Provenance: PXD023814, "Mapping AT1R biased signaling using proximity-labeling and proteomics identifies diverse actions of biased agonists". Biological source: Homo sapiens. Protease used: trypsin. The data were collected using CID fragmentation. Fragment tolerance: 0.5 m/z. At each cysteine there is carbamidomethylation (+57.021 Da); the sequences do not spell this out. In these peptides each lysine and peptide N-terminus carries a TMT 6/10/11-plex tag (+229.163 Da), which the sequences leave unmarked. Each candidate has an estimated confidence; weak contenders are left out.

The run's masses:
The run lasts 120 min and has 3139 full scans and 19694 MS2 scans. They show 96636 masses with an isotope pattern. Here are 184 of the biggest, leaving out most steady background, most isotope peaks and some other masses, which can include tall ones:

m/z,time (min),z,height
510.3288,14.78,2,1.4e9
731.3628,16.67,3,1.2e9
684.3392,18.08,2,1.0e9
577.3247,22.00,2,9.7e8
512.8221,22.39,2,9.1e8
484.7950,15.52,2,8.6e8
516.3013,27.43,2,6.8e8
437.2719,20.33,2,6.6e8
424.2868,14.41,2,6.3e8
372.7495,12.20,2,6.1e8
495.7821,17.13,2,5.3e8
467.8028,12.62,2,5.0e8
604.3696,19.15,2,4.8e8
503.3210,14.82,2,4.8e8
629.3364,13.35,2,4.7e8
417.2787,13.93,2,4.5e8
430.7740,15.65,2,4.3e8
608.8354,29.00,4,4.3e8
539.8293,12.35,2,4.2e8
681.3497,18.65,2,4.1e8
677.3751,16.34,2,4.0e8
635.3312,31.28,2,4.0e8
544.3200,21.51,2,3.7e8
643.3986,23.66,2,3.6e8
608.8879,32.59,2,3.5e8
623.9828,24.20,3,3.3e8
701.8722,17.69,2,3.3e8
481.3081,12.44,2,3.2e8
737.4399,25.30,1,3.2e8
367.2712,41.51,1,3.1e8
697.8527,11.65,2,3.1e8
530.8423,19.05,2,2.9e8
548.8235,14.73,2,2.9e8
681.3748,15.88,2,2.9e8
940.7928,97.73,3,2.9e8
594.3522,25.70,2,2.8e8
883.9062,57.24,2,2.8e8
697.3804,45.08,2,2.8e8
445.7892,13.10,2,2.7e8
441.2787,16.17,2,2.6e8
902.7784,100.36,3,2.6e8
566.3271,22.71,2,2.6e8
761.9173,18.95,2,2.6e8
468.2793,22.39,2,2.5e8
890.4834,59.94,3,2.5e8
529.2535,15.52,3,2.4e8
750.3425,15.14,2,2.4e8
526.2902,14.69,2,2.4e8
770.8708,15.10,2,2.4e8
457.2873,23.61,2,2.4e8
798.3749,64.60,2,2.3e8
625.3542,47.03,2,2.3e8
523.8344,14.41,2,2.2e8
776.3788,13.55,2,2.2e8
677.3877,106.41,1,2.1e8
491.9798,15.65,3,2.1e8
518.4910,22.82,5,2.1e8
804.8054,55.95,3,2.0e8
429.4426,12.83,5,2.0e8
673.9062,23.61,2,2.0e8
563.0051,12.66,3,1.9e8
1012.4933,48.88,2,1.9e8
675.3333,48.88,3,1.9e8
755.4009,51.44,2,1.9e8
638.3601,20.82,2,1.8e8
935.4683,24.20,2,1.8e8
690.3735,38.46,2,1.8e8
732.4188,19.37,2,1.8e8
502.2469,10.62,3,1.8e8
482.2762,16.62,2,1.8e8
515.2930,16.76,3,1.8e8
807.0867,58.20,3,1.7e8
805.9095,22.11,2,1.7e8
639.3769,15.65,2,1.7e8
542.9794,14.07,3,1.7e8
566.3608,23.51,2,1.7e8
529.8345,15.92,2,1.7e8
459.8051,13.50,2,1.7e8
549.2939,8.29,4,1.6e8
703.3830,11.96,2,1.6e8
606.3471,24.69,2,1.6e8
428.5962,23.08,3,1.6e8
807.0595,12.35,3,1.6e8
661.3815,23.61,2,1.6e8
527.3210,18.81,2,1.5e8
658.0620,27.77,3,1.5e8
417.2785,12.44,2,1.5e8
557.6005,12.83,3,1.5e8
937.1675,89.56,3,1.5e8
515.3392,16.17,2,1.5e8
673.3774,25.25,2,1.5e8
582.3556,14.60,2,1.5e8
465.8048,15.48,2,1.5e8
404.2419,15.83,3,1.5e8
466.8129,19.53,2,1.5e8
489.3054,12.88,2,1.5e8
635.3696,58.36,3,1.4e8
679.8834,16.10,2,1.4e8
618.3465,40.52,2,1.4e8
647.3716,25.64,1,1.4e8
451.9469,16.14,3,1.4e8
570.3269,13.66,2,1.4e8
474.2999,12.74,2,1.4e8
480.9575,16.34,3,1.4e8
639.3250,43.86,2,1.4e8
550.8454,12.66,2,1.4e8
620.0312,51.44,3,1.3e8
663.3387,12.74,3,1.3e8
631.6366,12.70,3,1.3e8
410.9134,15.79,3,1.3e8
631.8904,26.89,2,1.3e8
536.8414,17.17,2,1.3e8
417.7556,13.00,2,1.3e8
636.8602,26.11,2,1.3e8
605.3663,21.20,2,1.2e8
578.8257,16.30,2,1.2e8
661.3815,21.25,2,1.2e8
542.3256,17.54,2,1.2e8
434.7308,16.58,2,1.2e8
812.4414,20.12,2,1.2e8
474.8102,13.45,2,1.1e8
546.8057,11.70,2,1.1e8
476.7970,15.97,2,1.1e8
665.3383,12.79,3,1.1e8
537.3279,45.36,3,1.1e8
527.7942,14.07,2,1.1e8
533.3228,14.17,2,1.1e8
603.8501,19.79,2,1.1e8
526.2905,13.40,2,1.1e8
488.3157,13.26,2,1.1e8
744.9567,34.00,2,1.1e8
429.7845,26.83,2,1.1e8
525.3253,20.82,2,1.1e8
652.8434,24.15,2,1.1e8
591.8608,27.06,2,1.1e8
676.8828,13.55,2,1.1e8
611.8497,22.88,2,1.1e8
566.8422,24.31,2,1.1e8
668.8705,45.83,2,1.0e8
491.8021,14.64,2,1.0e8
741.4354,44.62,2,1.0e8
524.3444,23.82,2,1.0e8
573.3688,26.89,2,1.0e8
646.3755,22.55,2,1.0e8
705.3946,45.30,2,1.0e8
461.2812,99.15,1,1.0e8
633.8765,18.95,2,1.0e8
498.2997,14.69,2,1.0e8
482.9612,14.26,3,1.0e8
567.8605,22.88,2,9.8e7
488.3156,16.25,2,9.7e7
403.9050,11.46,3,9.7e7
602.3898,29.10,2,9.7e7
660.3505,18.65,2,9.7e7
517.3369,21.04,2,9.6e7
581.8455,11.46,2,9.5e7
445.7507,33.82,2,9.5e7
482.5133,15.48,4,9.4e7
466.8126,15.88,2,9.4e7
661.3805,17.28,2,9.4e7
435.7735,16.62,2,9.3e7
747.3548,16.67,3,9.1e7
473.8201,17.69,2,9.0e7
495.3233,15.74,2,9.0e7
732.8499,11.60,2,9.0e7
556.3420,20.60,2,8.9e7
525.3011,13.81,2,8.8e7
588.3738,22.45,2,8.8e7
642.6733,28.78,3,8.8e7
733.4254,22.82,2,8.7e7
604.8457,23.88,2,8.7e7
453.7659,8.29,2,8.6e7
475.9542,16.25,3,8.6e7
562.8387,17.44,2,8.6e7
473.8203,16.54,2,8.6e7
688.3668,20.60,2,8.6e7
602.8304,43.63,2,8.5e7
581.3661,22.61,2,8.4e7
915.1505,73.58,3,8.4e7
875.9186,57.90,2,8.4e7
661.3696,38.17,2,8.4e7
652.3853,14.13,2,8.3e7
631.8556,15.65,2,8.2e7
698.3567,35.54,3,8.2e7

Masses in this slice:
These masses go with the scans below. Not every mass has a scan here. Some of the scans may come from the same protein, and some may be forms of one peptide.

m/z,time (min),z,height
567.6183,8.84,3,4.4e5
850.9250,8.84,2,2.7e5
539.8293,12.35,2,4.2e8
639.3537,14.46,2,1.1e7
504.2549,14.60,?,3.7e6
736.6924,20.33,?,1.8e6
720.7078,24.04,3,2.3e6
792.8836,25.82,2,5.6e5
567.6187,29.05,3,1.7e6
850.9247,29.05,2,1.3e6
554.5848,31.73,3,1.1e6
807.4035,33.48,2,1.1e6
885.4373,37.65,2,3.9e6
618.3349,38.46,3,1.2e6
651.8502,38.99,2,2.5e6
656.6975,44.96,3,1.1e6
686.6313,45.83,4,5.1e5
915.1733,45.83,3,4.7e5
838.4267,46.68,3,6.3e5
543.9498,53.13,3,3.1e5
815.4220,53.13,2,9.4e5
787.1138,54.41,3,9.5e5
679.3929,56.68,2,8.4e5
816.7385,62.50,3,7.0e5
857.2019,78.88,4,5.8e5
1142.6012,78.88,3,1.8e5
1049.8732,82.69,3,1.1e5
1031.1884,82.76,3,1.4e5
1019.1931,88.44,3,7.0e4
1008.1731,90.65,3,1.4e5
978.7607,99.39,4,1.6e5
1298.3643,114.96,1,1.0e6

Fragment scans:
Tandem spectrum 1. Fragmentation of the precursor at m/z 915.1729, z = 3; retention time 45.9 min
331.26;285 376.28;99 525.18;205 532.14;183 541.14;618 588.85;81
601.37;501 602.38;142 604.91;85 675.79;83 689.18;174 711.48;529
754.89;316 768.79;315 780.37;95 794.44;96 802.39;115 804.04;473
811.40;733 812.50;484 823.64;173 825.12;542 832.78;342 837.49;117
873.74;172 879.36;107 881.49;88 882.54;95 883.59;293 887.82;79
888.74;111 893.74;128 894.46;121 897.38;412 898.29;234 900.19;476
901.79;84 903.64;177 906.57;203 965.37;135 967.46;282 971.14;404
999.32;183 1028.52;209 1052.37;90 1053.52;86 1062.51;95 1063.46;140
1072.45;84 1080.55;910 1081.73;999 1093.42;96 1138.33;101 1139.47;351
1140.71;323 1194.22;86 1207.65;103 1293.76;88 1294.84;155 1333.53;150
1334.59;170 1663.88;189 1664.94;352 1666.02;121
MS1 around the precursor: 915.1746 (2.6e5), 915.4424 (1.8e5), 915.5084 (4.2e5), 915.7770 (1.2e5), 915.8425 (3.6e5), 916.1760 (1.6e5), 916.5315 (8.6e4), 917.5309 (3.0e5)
Putative peptide: TPGPPSAQSSPIDAQPATPLPQK
Confidence: 99%
Fragment matches: y1 = 376.28 | y3 = 601.37 | y3 M+1 = 602.38 | y9(2+) = 604.91 | b12(2+) = 675.79 | y12(2+) = 754.89 | b14(2+) = 768.79 | y5 = 811.40 | y5 M+1 = 812.50 | b15(2+) = 832.78 | b7 or y14-H2O(2+) = 837.49 | y6-H2O = 894.46 | b8 = 965.37 | b18(2+) = 967.46 | b9 = 1052.37 | y8-H2O = 1062.51 | b20(2+) or y19-H2O(2+) = 1072.45 | y8 = 1080.55 | y19(2+) = 1081.73 | b10 = 1139.47 | b15 = 1663.88

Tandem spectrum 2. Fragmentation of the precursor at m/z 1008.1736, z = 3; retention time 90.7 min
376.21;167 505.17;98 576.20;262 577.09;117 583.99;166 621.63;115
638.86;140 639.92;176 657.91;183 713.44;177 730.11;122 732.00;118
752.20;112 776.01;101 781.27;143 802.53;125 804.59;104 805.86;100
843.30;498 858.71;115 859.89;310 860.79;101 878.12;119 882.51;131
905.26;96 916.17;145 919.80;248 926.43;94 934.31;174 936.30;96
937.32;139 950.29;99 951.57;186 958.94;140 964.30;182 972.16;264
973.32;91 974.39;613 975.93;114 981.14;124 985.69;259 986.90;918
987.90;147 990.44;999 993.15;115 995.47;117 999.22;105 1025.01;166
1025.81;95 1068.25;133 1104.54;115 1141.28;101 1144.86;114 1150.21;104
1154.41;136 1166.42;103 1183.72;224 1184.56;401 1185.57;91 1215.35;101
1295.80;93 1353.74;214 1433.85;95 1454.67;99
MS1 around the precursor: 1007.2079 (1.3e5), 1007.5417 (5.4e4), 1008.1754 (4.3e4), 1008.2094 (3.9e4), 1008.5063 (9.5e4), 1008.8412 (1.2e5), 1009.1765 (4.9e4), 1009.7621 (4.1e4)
Putative peptide: CADPGLMPLPDTATGLDWTHLVDAAR
Confidence: 90%
Fragment matches: b3 = 576.20 | b3 M+1 = 577.09 | b5 = 730.11 | b13-H2O(2+) = 776.01 | y7 = 781.27 | b6 = 843.30 | y8 = 882.51 | y17(2+) = 919.80 | b7 = 974.39 | y19(2+) = 1025.01 | y10 = 1183.72 | b9 = 1184.56 | b9 M+1 = 1185.57 | y12 or b23(2+) = 1353.74 | y13 = 1454.67

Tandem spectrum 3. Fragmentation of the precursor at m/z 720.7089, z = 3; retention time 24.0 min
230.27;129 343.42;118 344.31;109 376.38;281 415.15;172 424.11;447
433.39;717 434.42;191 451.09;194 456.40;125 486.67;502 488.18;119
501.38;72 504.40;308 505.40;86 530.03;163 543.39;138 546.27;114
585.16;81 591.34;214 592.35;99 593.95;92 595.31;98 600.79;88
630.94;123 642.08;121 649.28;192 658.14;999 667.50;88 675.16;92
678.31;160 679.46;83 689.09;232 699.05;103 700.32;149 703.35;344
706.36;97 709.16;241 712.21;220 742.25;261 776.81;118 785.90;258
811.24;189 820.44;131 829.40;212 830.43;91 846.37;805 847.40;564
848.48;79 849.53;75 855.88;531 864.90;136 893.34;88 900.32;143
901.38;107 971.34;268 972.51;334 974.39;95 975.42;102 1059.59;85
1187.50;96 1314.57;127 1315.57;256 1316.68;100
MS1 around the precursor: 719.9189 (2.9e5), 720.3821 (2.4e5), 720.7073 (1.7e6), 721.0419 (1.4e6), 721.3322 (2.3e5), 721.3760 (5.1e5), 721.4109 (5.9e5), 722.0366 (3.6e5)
Putative peptide: NSDPWAASQQPASSAGK
Confidence: 99%
Fragment matches: y1 = 376.38 | y7(2+) = 424.11 | y2 = 433.39 | y2 M+1 = 434.42 | y8(2+) = 488.18 | y3 = 504.40 | y3 M+1 = 505.40 | b8(2+) = 530.03 | b3 = 546.27 | y4 = 591.34 | y4 M+1 = 592.35 | b9(2+) = 593.95 | y10(2+) = 595.31 | y11(2+) = 630.94 | b10(2+) = 658.14 | y5 = 678.31 | y5 M+1 = 679.46 | b11(2+) = 706.36 | b12(2+) = 742.25 | y7 = 846.37 | y7 M+1 = 847.40 | b16(2+) = 893.34 | b7 = 971.34 | y8 = 974.39 | b10 = 1314.57

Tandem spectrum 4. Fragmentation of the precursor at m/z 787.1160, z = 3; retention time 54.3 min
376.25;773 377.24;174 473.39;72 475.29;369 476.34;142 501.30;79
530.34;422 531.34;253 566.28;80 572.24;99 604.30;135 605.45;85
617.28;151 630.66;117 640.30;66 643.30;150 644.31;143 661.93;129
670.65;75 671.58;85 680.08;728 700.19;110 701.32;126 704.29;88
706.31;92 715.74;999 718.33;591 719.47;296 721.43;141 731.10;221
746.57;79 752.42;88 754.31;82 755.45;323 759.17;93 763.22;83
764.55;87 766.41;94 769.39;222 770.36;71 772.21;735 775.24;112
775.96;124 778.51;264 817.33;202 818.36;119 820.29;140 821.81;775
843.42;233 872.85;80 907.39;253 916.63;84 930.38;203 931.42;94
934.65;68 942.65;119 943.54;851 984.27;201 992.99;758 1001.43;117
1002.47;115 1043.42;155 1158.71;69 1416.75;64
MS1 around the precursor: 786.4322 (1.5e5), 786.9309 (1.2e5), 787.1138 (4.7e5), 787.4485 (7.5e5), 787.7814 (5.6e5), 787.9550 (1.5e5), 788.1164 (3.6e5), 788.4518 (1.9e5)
Putative peptide: SLAAAGSGTDAQVALVNEVK
Confidence: 99%
Fragment matches: y1 = 376.25 | y1 M+1 = 377.24 | y2 = 475.29 | y2 M+1 = 476.34 | b11(2+) = 566.28 | b4 = 572.24 | y3 = 604.30 | b5 = 643.30 | b13-H2O(2+) = 670.65 | b13(2+) = 680.08 | y4-NH3 = 701.32 | b14-H2O(2+) = 706.31 | b14(2+) = 715.74 | y4 = 718.33 | y4 M+1 = 719.47 | b7-H2O = 769.39 | b7-H2O M+1 = 770.36 | b15(2+) = 772.21 | y5 = 817.33 | y5 M+1 = 818.36 | b16(2+) = 821.81 | y17(2+) or y6 = 930.38 | b19(2+) = 992.99 | y7 = 1001.43

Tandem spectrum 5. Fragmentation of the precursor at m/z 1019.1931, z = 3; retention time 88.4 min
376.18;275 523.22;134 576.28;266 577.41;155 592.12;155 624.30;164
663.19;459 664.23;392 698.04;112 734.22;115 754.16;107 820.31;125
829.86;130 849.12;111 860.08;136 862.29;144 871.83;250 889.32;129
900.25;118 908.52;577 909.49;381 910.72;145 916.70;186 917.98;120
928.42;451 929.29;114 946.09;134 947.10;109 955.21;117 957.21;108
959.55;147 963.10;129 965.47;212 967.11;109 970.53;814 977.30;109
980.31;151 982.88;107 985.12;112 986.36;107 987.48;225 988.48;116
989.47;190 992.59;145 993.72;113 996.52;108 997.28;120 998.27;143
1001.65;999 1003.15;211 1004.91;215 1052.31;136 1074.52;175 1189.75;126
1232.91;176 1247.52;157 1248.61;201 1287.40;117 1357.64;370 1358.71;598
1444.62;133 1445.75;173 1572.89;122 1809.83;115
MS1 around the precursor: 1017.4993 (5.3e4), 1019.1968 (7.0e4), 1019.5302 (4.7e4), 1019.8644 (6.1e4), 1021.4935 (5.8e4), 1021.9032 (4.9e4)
Putative peptide: HPEPAPPPSRSSPELPPSGGSTTSGSRR as its M+1 isotope
Confidence: 45%
Lower-ranked matches: QQENMQRQSRGEPPLPEEDLSK as its M+1 isotope - 10%
Another sequence also explains some of the peaks.
Fragment matches (top candidate): y6 = 663.19 | y9 = 908.52 | y9 M+1 = 909.49 | y10 = 965.47 | y20(2+) or b17(2+) = 1001.65 | y11 = 1052.31 | b19(2+) = 1074.52 | b23(2+) = 1247.52

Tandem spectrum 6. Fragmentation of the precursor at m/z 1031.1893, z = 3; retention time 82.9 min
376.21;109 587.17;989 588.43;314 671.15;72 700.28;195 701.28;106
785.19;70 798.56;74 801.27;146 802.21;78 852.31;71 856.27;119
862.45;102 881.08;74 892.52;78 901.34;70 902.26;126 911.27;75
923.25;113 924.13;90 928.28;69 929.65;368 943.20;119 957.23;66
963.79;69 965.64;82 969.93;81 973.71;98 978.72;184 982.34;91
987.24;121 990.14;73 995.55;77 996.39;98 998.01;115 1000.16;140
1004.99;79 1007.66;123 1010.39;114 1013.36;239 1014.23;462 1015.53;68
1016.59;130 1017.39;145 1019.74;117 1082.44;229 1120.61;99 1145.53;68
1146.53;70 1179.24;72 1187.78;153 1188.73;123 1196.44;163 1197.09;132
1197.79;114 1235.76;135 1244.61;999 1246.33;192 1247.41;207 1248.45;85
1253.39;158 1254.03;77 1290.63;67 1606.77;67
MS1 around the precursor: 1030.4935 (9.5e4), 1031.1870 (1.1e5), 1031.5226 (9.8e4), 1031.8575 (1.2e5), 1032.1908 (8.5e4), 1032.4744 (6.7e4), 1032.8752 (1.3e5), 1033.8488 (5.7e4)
Putative peptide: ELAQNASSDTPM[Oxidation]DPVTFIQTLPSDLR
Confidence: 90%
Fragment matches: y5 = 587.17 | b4 = 671.15 | y6 = 700.28 | y6 M+1 = 701.28 | b5 = 785.19 | y7 = 801.27 | y7 M+1 = 802.21 | b6 = 856.27 | b15-H2O(2+) = 892.52 | b15(2+) = 901.34 | y8-H2O = 911.27 | y16(2+) = 923.25 | y8 = 929.65 | b7 or b16-H2O(2+) = 943.20 | y17(2+) = 973.71 | b8-NH3 = 1013.36 | b17-H2O(2+) = 1016.59 | b18(2+) = 1082.44 | b20(2+) = 1196.44 | b21-H2O(2+) or b21-NH3(2+) = 1244.61 | b10 = 1246.33 | b21(2+) = 1253.39 | y11 = 1290.63

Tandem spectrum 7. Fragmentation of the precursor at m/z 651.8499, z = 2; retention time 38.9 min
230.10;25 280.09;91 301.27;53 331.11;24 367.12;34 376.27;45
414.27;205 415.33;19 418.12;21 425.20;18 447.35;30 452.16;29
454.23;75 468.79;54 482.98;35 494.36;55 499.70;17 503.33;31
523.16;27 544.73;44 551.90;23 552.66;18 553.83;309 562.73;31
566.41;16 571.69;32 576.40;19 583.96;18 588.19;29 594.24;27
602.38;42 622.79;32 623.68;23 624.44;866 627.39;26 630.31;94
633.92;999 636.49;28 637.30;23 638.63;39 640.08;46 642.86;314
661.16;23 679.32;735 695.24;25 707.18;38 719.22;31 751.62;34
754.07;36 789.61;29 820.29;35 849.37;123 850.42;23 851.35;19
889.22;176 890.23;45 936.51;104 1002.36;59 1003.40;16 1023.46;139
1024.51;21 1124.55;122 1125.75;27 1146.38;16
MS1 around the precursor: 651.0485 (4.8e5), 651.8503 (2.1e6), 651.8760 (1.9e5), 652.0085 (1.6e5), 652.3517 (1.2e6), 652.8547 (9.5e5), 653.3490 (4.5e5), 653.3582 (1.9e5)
Putative peptide: ALPLPQSSTC
Confidence: 99%
Fragment matches: y2 = 280.09 | b1 = 301.27 | y3 = 367.12 | b2 = 414.27 | b2 M+1 = 415.33 | y4 = 454.23 | b4 = 624.44 | parent-H2O(2+) = 642.86 | y6-H2O = 661.16 | y6 = 679.32 | b6 = 849.37 | b6 M+1 = 850.42 | y8 = 889.22 | y8 M+1 = 890.23 | b7 = 936.51 | y9 = 1002.36 | y9 M+1 = 1003.40 | b8 = 1023.46 | b8 M+1 = 1024.51 | b9 = 1124.55 | b9 M+1 = 1125.75

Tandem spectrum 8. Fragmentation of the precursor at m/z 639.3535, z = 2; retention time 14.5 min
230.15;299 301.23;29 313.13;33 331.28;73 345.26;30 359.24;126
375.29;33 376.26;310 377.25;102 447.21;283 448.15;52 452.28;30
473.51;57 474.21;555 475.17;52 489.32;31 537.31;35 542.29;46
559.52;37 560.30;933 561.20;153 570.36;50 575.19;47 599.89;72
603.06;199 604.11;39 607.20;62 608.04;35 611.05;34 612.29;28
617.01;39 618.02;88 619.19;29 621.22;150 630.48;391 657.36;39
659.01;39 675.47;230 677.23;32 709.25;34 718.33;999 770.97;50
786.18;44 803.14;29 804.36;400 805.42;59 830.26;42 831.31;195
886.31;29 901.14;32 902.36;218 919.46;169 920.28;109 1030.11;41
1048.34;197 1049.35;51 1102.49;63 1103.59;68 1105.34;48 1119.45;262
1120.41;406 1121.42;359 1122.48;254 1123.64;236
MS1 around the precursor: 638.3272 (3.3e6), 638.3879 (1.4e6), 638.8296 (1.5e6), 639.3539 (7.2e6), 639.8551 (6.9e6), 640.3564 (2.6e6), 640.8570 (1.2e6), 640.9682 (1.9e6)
Putative peptide: EDEDIAK
Confidence: 99%
Fragment matches: a1 = 331.28 | b1 = 359.24 | y1 = 376.26 | y1 M+1 = 377.25 | y2 = 447.21 | y2 M+1 = 448.15 | b2 = 474.21 | b2 M+1 = 475.17 | y3-H2O = 542.29 | y3 = 560.30 | y3 M+1 = 561.20 | a3 = 575.19 | b3 = 603.06 | b3 M+1 = 604.11 | parent-H2O(2+) = 630.48 | y4-H2O = 657.36 | y4 = 675.47 | b4 = 718.33 | y5 = 804.36 | y5 M+1 = 805.42 | b5 = 831.31 | b6 = 902.36 | y6 = 919.46 | y6 M+1 = 920.28

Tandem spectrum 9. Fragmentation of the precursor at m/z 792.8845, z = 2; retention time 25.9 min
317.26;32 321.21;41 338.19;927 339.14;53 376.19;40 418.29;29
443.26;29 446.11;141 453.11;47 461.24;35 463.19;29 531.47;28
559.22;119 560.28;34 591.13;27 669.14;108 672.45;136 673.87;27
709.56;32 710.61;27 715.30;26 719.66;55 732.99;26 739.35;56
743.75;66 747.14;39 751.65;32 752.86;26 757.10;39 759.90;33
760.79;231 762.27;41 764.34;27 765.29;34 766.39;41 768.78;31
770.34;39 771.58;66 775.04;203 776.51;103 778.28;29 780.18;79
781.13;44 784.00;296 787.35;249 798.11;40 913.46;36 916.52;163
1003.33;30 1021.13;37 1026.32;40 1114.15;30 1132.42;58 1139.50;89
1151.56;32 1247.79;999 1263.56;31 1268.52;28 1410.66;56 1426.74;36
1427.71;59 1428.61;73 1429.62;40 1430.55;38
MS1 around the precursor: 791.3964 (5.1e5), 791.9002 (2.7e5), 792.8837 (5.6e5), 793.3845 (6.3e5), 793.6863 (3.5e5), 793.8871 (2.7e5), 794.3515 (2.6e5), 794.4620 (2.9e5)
Putative peptide: SEILDESEDYR
Confidence: 99%
Fragment matches: b1 = 317.26 | y2 = 338.19 | a2 = 418.29 | b2 = 446.11 | y3 = 453.11 | b3 = 559.22 | b3 M+1 = 560.28 | y5 = 669.14 | b4 = 672.45 | y6-H2O = 780.18 | y6-H2O M+1 = 781.13 | parent-H2O(2+) = 784.00 | b5 = 787.35 | b6 = 916.52 | b7 = 1003.33 | y8 = 1026.32 | b8 = 1132.42 | y9 = 1139.50 | b9 = 1247.79 | y10 = 1268.52 | b10 = 1410.66

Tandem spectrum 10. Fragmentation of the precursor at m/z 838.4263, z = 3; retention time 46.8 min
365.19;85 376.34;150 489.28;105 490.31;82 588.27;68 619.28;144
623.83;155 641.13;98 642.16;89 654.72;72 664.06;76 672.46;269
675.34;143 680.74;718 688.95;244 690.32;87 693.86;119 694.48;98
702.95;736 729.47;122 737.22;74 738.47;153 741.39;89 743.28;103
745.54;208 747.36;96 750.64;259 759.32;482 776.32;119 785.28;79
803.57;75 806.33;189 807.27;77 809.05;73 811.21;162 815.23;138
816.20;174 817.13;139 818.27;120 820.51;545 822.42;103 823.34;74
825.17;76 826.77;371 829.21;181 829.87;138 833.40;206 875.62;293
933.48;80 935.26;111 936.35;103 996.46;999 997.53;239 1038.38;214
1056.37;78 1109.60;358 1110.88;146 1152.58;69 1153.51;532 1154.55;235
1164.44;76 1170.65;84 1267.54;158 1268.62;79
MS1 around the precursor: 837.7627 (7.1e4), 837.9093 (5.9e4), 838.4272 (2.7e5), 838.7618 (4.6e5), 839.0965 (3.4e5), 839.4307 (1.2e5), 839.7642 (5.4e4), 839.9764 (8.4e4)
Putative peptide: FIEAGQYN[Deamidated]NHLYGTSVQSVR
Confidence: 85%
Lower-ranked matches: FIEAGQYNN[Deamidated]HLYGTSVQSVR - 15%
Too few site-determining ions to place the modification firmly.
Fragment matches (top candidate): y4 = 489.28 | y5 = 588.27 | b3 = 619.28 | y11(2+) = 623.83 | y6 = 675.34 | y12(2+) = 680.74 | b4 = 690.32 | b10-H2O(2+) = 693.86 | b10(2+) = 702.95 | y13-H2O(2+) or b5-H2O = 729.47 | y13(2+) = 738.47 | b5 = 747.36 | b11(2+) = 759.32 | y7 = 776.32 | y8 = 833.40 | y9 = 996.46 | y9 M+1 = 997.53 | b7 = 1038.38 | y10 = 1109.60 | b8 = 1153.51 | b8 M+1 = 1154.55 | b9 = 1267.54 | b9 M+1 = 1268.62

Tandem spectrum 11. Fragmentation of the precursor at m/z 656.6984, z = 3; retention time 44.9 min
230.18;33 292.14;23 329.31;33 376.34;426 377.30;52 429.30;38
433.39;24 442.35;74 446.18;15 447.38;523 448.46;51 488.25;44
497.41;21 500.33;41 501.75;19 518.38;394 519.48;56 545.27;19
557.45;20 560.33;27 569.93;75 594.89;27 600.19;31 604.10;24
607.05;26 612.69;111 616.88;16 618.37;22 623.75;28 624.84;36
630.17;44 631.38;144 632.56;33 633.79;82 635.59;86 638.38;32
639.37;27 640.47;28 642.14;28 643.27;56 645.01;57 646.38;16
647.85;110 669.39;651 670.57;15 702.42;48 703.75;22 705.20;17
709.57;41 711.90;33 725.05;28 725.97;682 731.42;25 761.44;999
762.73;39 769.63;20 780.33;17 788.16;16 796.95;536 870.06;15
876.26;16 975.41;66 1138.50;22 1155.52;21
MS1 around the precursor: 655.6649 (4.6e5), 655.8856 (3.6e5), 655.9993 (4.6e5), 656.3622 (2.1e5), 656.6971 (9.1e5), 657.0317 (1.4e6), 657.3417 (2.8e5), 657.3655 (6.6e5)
Putative peptide: NSTTDQVYQAIAAK
Confidence: 99%
Fragment matches: y1 = 376.34 | y1 M+1 = 377.30 | y2-H2O = 429.30 | y2 = 447.38 | y2 M+1 = 448.46 | y7(2+) = 497.41 | y3-H2O = 500.33 | y3 = 518.38 | y3 M+1 = 519.48 | b8(2+) = 569.93 | y4 = 631.38 | y4 M+1 = 632.56 | b9(2+) = 633.79 | b10(2+) = 669.39 | y5 = 702.42 | b11(2+) = 725.97 | b5-NH3 = 731.42 | b12(2+) = 761.44 | y12(2+) = 769.63 | b13(2+) = 796.95 | b7 = 975.41 | b8 = 1138.50

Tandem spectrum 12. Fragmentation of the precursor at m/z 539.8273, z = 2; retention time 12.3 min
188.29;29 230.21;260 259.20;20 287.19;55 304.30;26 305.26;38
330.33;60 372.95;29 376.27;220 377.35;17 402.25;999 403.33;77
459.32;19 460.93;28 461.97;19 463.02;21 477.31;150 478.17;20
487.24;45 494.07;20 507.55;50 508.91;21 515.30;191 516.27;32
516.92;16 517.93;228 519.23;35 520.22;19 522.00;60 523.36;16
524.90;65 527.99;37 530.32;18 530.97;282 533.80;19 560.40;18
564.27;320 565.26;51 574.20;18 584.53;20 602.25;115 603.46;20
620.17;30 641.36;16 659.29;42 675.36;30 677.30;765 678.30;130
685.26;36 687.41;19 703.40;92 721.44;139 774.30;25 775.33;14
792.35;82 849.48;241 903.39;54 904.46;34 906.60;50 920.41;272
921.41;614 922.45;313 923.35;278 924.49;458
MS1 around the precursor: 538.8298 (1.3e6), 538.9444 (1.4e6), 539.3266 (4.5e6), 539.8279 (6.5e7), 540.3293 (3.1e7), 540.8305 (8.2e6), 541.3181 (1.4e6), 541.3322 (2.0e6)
Putative peptide: ATLLFER
Confidence: 75%
Fragment matches: y2-NH3 = 287.19 | y2 = 304.30 | b2 = 402.25 | b2 M+1 = 403.33 | a3 = 487.24 | b3 = 515.30 | b3 M+1 = 516.27 | parent-H2O(2+) = 530.97 | y4 = 564.27 | y4 M+1 = 565.26 | y5-H2O = 659.29 | y5 = 677.30 | y5 M+1 = 678.30

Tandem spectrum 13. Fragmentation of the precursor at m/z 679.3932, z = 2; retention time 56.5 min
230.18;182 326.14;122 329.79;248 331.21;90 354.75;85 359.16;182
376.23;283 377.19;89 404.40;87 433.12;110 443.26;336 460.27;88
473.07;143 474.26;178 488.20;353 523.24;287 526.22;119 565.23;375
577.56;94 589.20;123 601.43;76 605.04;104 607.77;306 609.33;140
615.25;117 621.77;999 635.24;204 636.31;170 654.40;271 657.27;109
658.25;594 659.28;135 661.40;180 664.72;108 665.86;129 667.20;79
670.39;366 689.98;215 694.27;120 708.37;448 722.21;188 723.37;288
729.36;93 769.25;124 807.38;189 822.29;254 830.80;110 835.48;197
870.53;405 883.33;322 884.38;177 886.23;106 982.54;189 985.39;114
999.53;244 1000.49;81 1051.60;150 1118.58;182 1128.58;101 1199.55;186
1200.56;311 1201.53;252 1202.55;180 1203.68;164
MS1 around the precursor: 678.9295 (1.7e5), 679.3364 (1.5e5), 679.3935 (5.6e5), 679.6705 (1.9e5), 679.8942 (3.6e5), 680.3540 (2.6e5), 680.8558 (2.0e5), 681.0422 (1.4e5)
Putative peptide: EEFSLFK
Confidence: 99%
Fragment matches: a1 = 331.21 | b1 = 359.16 | y1 = 376.23 | y1 M+1 = 377.19 | a2 = 460.27 | b2 = 488.20 | y2 = 523.24 | b3 = 635.24 | parent-H2O(2+) = 670.39 | a4 = 694.27 | b4 = 722.21 | y4 = 723.37 | a5 = 807.38 | b5 = 835.48 | y5 = 870.53 | b6 or y6-NH3 = 982.54 | y6 = 999.53 | y6 M+1 = 1000.49

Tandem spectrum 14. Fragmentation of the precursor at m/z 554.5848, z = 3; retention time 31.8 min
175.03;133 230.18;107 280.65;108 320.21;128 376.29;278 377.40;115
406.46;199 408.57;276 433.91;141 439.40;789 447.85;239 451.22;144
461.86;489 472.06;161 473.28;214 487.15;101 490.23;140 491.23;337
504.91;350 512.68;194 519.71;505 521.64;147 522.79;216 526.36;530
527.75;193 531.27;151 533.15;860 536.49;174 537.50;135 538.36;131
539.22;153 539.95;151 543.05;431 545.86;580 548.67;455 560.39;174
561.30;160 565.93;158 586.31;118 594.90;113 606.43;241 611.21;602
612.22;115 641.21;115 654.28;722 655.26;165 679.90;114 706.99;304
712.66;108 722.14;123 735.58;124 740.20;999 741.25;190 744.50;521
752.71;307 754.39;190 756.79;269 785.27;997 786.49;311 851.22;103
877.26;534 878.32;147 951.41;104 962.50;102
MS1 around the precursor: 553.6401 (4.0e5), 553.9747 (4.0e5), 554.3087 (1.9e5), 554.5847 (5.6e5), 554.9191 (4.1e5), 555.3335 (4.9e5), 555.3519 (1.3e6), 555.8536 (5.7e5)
Putative peptide: FNYMHECFER
Confidence: 99%
Fragment matches: y1 = 175.03 | y6(2+) = 439.40 | y3 = 451.22 | b5(2+) = 461.86 | b2 = 491.23 | y7(2+) = 504.91 | b6(2+) = 526.36 | parent-H2O(3+) = 548.67 | y8(2+) = 586.31 | b7(2+) = 606.43 | y4 = 611.21 | y4 M+1 = 612.22 | b3 = 654.28 | b3 M+1 = 655.26 | b8(2+) = 679.90 | y5 = 740.20 | y5 M+1 = 741.25 | b9(2+) = 744.50 | b4 = 785.27 | y6 = 877.26 | y6 M+1 = 878.32

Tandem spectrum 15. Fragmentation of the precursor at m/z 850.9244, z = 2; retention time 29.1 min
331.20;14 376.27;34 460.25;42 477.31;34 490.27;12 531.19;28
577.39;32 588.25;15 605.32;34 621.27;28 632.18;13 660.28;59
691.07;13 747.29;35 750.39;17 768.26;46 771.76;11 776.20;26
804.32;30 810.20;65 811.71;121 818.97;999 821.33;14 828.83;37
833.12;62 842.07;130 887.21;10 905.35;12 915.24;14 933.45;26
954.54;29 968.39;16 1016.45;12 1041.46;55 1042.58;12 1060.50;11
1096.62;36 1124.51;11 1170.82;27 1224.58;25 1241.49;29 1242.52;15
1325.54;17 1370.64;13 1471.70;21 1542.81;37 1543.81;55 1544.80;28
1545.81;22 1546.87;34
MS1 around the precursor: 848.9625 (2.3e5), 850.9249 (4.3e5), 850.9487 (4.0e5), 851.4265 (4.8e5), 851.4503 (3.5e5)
Putative peptide: SMENIM[Oxidation]EMNK
Confidence: 90%
Fragment matches: y1 = 376.27 | y2 = 490.27 | b3 = 577.39 | y3 = 621.27 | y4 = 750.39 | b5 = 804.32 | parent-H2O(2+) = 842.07 | b6-H2O = 933.45 | b9 = 1325.54

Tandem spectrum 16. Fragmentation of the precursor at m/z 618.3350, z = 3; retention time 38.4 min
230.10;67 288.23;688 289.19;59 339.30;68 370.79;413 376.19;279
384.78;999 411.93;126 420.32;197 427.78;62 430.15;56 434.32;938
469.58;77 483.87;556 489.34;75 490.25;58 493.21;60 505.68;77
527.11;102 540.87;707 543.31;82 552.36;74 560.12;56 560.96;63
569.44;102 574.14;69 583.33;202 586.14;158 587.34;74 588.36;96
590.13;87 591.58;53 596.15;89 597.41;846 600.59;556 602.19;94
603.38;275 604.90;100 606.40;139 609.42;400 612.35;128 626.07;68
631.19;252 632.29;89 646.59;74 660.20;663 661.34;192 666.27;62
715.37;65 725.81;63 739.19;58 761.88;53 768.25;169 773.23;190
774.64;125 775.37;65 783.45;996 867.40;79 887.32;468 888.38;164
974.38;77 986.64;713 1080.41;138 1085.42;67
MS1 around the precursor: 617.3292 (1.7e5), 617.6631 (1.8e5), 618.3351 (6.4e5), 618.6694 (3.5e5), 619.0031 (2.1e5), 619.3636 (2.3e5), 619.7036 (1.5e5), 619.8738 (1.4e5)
Putative peptide: AIGCHVVNIGAEDLR
Confidence: 99%
Fragment matches: y2 = 288.23 | b5(2+) = 384.78 | b6(2+) = 434.32 | b7(2+) = 483.87 | b8(2+) = 540.87 | y10(2+) = 543.31 | y5-NH3 = 586.14 | y5-NH3 M+1 = 587.34 | b9-H2O(2+) = 588.36 | b9(2+) = 597.41 | b4 = 631.19 | b4 M+1 = 632.29 | y6 = 660.20 | b12(2+) = 725.81 | b5 = 768.25 | y7 = 773.23 | b13(2+) = 783.45 | b6 = 867.40 | y8 = 887.32 | y8 M+1 = 888.38 | b8 = 1080.41 | y10 = 1085.42

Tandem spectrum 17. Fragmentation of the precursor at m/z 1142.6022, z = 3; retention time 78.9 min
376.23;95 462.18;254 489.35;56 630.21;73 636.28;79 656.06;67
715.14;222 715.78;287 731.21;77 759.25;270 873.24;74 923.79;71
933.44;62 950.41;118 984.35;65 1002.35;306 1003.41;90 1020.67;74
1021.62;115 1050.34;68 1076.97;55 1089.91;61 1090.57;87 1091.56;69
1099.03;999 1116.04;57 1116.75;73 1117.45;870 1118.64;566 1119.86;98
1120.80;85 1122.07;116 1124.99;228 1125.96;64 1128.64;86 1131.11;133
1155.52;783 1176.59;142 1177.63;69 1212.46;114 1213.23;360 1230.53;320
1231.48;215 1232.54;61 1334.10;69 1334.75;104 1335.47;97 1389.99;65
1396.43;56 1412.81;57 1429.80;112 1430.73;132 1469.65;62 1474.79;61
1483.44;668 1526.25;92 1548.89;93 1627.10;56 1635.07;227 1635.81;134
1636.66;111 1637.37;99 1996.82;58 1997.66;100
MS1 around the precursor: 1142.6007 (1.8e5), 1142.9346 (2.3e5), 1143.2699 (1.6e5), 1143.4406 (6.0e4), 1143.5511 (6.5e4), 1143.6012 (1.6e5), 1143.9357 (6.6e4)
Putative peptide: TMPAEGADDIPGPVTWEPRPENSIFLK
Confidence: 99%
Fragment matches: y1 = 376.23 | b2 = 462.18 | y2 = 489.35 | b4 = 630.21 | y3 = 636.28 | b5 = 759.25 | y6-NH3 = 933.44 | y6 = 950.41 | b8-H2O = 984.35 | b8 = 1002.35 | b8 M+1 = 1003.41 | y15(2+) = 1021.62 | y16(2+) = 1050.34 | y17(2+) = 1099.03 | b9 = 1117.45 | b9 M+1 = 1118.64 | y18(2+) = 1155.52 | y8 = 1176.59 | y8 M+1 = 1177.63 | b10-H2O or y19(2+) = 1212.46 | b10 = 1230.53 | b10 M+1 = 1231.48 | y22(2+) = 1334.10 | y10-NH3 = 1412.81 | y10 = 1429.80 | b25(2+) = 1469.65 | b26(2+) = 1526.25 | b17 = 1996.82

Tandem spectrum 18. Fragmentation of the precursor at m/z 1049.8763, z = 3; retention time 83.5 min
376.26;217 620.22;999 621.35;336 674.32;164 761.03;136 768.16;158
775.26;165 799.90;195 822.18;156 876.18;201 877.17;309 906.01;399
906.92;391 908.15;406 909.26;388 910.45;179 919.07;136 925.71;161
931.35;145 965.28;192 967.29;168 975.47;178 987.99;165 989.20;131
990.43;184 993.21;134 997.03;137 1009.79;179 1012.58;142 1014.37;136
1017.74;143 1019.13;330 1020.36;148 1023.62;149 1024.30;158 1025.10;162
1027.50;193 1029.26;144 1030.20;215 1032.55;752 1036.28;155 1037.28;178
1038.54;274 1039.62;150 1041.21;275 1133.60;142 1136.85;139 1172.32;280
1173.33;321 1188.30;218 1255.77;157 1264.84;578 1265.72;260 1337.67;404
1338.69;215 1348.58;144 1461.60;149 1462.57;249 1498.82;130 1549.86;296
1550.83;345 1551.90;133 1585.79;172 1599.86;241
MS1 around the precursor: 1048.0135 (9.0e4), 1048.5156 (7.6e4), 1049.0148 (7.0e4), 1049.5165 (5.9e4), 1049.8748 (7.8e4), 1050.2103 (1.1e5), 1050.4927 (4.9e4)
Putative peptide: ALLFSN[Deamidated]NTQELHPDPFQTEDPFK
Confidence: 60%
Lower-ranked matches: ALLFSNN[Deamidated]TQELHPDPFQTEDPFK - 30%
Too few site-determining ions to place the modification firmly.
Fragment matches (top candidate): y1 = 376.26 | y3 = 620.22 | y3 M+1 = 621.35 | b4 = 674.32 | y11(2+) = 775.26 | b12(2+) = 799.90 | b14(2+) = 906.01 | y14(2+) or y6 = 965.28 | b7 = 990.43 | b16-H2O(2+) = 1019.13 | y15(2+) = 1029.26 | b18-H2O(2+) = 1133.60 | y17(2+) = 1136.85 | b20-H2O(2+) = 1255.77 | b20(2+) = 1264.84 | y9 = 1337.67 | y9 M+1 = 1338.69 | b10 = 1348.58 | b11 = 1461.60 | y11 = 1549.86 | y11 M+1 = 1550.83

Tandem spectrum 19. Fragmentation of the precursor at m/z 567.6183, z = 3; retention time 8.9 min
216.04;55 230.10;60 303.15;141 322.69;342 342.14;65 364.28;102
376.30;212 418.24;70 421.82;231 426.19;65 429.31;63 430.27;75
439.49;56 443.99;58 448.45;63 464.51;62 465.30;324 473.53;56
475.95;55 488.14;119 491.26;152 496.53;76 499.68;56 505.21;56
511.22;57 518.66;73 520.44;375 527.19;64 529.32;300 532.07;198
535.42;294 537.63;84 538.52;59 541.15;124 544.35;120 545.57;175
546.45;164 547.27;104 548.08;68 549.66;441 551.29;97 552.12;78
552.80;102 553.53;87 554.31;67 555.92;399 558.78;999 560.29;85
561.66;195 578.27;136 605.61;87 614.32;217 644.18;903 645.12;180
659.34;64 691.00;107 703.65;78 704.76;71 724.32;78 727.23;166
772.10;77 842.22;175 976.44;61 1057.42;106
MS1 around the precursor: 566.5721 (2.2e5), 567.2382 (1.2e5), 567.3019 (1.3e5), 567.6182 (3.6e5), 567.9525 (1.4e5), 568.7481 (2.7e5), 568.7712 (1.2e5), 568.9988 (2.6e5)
Putative peptide: AQGQLDSQPEDQR
Confidence: 99%
Fragment matches: y2 = 303.15 | y5(2+) = 322.69 | b5(2+) = 364.28 | y3 = 418.24 | b6(2+) = 421.82 | b2 = 429.31 | y7(2+) = 430.27 | b7(2+) = 465.30 | y8(2+) = 488.14 | b8-H2O(2+) = 520.44 | b8(2+) = 529.32 | y9(2+) = 544.35 | parent-H2O(3+) = 561.66 | b9(2+) = 578.27 | b4 = 614.32 | y5 = 644.18 | y5 M+1 = 645.12 | b11-H2O(2+) = 691.00 | b5 = 727.23 | y6 = 772.10 | b6 or y7-NH3 = 842.22 | b8 = 1057.42

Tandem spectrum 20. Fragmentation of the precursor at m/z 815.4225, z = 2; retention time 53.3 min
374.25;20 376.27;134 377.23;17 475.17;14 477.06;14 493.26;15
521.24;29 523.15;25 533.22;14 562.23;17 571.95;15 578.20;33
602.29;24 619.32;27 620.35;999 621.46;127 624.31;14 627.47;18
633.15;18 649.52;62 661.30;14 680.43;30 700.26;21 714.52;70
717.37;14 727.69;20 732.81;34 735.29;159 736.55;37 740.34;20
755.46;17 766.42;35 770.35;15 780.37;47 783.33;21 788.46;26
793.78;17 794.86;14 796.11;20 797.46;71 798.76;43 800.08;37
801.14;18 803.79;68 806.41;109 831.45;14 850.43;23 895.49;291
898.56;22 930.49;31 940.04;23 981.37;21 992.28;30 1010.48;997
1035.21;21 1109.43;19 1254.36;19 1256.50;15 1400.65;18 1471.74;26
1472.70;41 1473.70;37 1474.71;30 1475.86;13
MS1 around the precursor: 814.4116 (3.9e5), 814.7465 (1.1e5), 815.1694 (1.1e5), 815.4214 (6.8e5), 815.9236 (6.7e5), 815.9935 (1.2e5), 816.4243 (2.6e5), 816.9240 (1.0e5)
Putative peptide: GSFGAMDDPFK
Confidence: 99%
Fragment matches: b2 = 374.25 | y1 = 376.27 | y1 M+1 = 377.23 | b3 = 521.24 | y2 = 523.15 | b4 = 578.20 | y3-H2O = 602.29 | y3 = 620.35 | y3 M+1 = 621.46 | b5 = 649.52 | y4 = 735.29 | b6 = 780.37 | parent-H2O(2+) = 806.41 | y5 = 850.43 | b7 = 895.49 | y6 = 981.37 | b8-H2O = 992.28 | b8 = 1010.48

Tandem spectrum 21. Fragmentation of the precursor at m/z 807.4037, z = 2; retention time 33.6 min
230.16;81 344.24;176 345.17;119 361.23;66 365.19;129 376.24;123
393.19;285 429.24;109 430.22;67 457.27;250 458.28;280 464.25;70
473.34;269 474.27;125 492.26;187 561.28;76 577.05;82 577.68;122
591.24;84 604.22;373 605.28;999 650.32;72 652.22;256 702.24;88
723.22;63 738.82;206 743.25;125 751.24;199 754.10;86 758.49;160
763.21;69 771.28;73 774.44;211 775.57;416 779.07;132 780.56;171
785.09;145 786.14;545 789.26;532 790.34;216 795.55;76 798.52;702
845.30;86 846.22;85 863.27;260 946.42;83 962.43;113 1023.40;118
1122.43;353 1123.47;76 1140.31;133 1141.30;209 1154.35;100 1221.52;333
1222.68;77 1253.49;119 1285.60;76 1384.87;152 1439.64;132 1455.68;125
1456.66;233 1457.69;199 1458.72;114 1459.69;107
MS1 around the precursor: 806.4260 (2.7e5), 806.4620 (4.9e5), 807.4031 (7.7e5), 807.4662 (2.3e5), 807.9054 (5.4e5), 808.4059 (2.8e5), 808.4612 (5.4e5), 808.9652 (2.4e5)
Putative peptide: YVCVGTNMVGER
Confidence: 99%
Fragment matches: y6-H2O(2+) or y3-NH3 = 344.24 | y3 = 361.23 | a1 = 365.19 | b1 = 393.19 | a2 = 464.25 | b2 = 492.26 | y5 = 591.24 | b3 = 652.22 | a4 = 723.22 | b4 = 751.24 | y7-NH3 = 789.26 | parent-H2O(2+) = 798.52 | y8-H2O = 845.30 | y8 = 863.27 | y9 = 962.43 | b7 = 1023.40 | y10 = 1122.43 | y10 M+1 = 1123.47 | b8 = 1154.35 | y11 = 1221.52 | y11 M+1 = 1222.68 | b9 = 1253.49 | b11 = 1439.64

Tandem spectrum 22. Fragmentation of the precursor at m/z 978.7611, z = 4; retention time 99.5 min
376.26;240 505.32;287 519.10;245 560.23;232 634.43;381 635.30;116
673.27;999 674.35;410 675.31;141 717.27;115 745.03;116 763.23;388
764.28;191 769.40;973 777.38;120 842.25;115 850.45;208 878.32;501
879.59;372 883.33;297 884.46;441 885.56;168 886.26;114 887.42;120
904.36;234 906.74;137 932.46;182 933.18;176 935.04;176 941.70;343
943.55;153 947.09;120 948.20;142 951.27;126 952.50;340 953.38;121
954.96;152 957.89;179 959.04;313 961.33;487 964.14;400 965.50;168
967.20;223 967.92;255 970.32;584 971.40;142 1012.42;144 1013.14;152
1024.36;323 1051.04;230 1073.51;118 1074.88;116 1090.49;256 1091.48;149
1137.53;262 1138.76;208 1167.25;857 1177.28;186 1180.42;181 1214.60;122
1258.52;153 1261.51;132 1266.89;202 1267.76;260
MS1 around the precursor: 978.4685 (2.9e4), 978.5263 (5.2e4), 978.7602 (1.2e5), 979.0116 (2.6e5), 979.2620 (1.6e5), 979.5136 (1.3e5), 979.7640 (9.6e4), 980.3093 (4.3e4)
Putative peptide: CGLLPISPEALSLGEVAYHDYHGILVDEEEK
Confidence: 99%
Fragment matches: y1 = 376.26 | y2 = 505.32 | b3 = 560.23 | y3 = 634.43 | y3 M+1 = 635.30 | b4 = 673.27 | b4 M+1 = 674.35 | y4 = 763.23 | y4 M+1 = 764.28 | y5 = 878.32 | b6 = 883.33 | b15(2+) = 884.46 | b24(3+) = 941.70 | b7-H2O = 952.50 | b7-H2O M+1 = 953.38 | b7 = 970.32 | b7 M+1 = 971.40 | y15(2+) = 1024.36 | y16(2+) or y7-NH3 = 1073.51 | y7 = 1090.49 | y7 M+1 = 1091.48 | y20(2+) = 1266.89 | b10 = 1267.76

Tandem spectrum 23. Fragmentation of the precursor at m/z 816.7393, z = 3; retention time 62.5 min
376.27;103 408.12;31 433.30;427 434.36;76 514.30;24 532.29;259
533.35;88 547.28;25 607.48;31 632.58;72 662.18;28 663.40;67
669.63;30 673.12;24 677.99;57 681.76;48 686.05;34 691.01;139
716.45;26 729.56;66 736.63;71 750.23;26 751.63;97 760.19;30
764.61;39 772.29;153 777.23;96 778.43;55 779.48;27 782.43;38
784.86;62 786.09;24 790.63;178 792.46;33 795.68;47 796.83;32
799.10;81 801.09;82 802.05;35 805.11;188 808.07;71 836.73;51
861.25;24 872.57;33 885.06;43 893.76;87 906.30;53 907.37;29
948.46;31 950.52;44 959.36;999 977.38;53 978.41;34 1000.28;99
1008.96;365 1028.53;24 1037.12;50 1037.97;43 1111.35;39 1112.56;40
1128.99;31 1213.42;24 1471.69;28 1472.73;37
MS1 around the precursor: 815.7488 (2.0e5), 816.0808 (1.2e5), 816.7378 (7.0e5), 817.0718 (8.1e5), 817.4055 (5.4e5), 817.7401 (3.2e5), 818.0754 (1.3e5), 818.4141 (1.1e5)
Putative peptide: VTAGDMGSYTCVAENMVGK
Confidence: 99%
Fragment matches: y1 = 376.27 | y2 = 433.30 | y2 M+1 = 434.36 | y3 = 532.29 | y3 M+1 = 533.35 | b9-H2O(2+) = 547.28 | y4 = 663.40 | b13(2+) = 772.29 | b15(2+) = 893.76 | b8 = 948.46 | b16(2+) = 959.36 | b18(2+) = 1037.12 | b12 = 1471.69

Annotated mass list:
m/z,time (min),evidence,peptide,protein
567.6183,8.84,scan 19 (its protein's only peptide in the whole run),AQGQLDSQPEDQR,PHLDB3 (rests on one peptide)
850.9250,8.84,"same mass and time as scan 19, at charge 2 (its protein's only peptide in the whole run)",AQGQLDSQPEDQR,PHLDB3 (rests on one peptide)
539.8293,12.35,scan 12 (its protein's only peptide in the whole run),ATLLFER (uncertain),"RIBC2, if the peptide is right (rests on one peptide)"
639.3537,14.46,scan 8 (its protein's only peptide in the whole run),EDEDIAK,STAM2 (rests on one peptide)
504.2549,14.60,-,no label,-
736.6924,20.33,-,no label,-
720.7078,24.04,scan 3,NSDPWAASQQPASSAGK,EPN2
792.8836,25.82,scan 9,SEILDESEDYR,CNNM3
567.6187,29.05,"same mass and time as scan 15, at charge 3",SMENIM[Oxidation]EMNK,DLG1
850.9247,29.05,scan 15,SMENIM[Oxidation]EMNK,DLG1
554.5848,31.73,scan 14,FNYMHECFER,SNX27
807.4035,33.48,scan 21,YVCVGTNMVGER,ROBO1
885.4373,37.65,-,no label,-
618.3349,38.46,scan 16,AIGCHVVNIGAEDLR,PLS3
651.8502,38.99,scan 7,ALPLPQSSTC,IGF1R
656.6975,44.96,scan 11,NSTTDQVYQAIAAK,SNX27
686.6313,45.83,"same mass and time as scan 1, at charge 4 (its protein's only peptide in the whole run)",TPGPPSAQSSPIDAQPATPLPQK,SYNJ1 (rests on one peptide)
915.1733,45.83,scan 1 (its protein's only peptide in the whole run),TPGPPSAQSSPIDAQPATPLPQK,SYNJ1 (rests on one peptide)
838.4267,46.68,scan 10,FIEAGQYN[Deamidated]NHLYGTSVQSVR (site uncertain),DLG1
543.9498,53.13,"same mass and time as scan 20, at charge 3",GSFGAMDDPFK,EPS15L1
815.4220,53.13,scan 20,GSFGAMDDPFK,EPS15L1
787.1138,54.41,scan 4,SLAAAGSGTDAQVALVNEVK,HUWE1
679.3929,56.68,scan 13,EEFSLFK,CNNM3
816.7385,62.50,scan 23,VTAGDMGSYTCVAENMVGK,ROBO1
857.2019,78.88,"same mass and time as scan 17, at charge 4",TMPAEGADDIPGPVTWEPRPENSIFLK,IGF1R
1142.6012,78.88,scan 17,TMPAEGADDIPGPVTWEPRPENSIFLK,IGF1R
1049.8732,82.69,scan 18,ALLFSN[Deamidated]NTQELHPDPFQTEDPFK (site uncertain),EPS15L1
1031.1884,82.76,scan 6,ELAQNASSDTPM[Oxidation]DPVTFIQTLPSDLR,HUWE1
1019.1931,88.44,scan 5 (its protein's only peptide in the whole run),HPEPAPPPSRSSPELPPSGGSTTSGSRR as its M+1 isotope (only a guess),"ORAI1, if the peptide is right (rests on one peptide)"
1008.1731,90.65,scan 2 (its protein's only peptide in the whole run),CADPGLMPLPDTATGLDWTHLVDAAR,SIPA1L2 (rests on one peptide)
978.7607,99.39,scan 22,CGLLPISPEALSLGEVAYHDYHGILVDEEEK,ADD1
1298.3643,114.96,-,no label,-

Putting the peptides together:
- Scans 4 and 6: 2 peptides of E3 ubiquitin-protein ligase HUWE1 (HUWE1, Q7Z6Z7). These scans cover residues 2138-2157 and 3045-3070 of its 4374 residues.
- Scans 7 and 17: 2 peptides of Insulin-like growth factor 1 receptor (IGF1R, P08069). These scans cover residues 825-851 and 1358-1367 of its 1367 residues.
- Scans 9 and 13: 2 peptides of Metal transporter CNNM3 (CNNM3, Q8NE01). These scans cover residues 447-457 and 476-482 of its 707 residues.
- Scans 10 and 15: 2 peptides of Disks large homolog 1 (DLG1, Q12959). These scans cover residues 778-797 and 834-843 of its 904 residues.
- Scans 11 and 14: 2 peptides of Sorting nexin-27 (SNX27, Q96L92). These scans cover residues 294-307 and 507-516 of its 541 residues.
- Scans 18 and 20: 2 peptides of Epidermal growth factor receptor substrate 15-like 1 (EPS15L1, Q9UBC2). These scans cover residues 592-602 and 605-627 of its 864 residues.
- Scans 21 and 23: 2 peptides of Roundabout homolog 1 (ROBO1, Q9Y6N7). These scans cover residues 238-249 and 320-338 of its 1651 residues.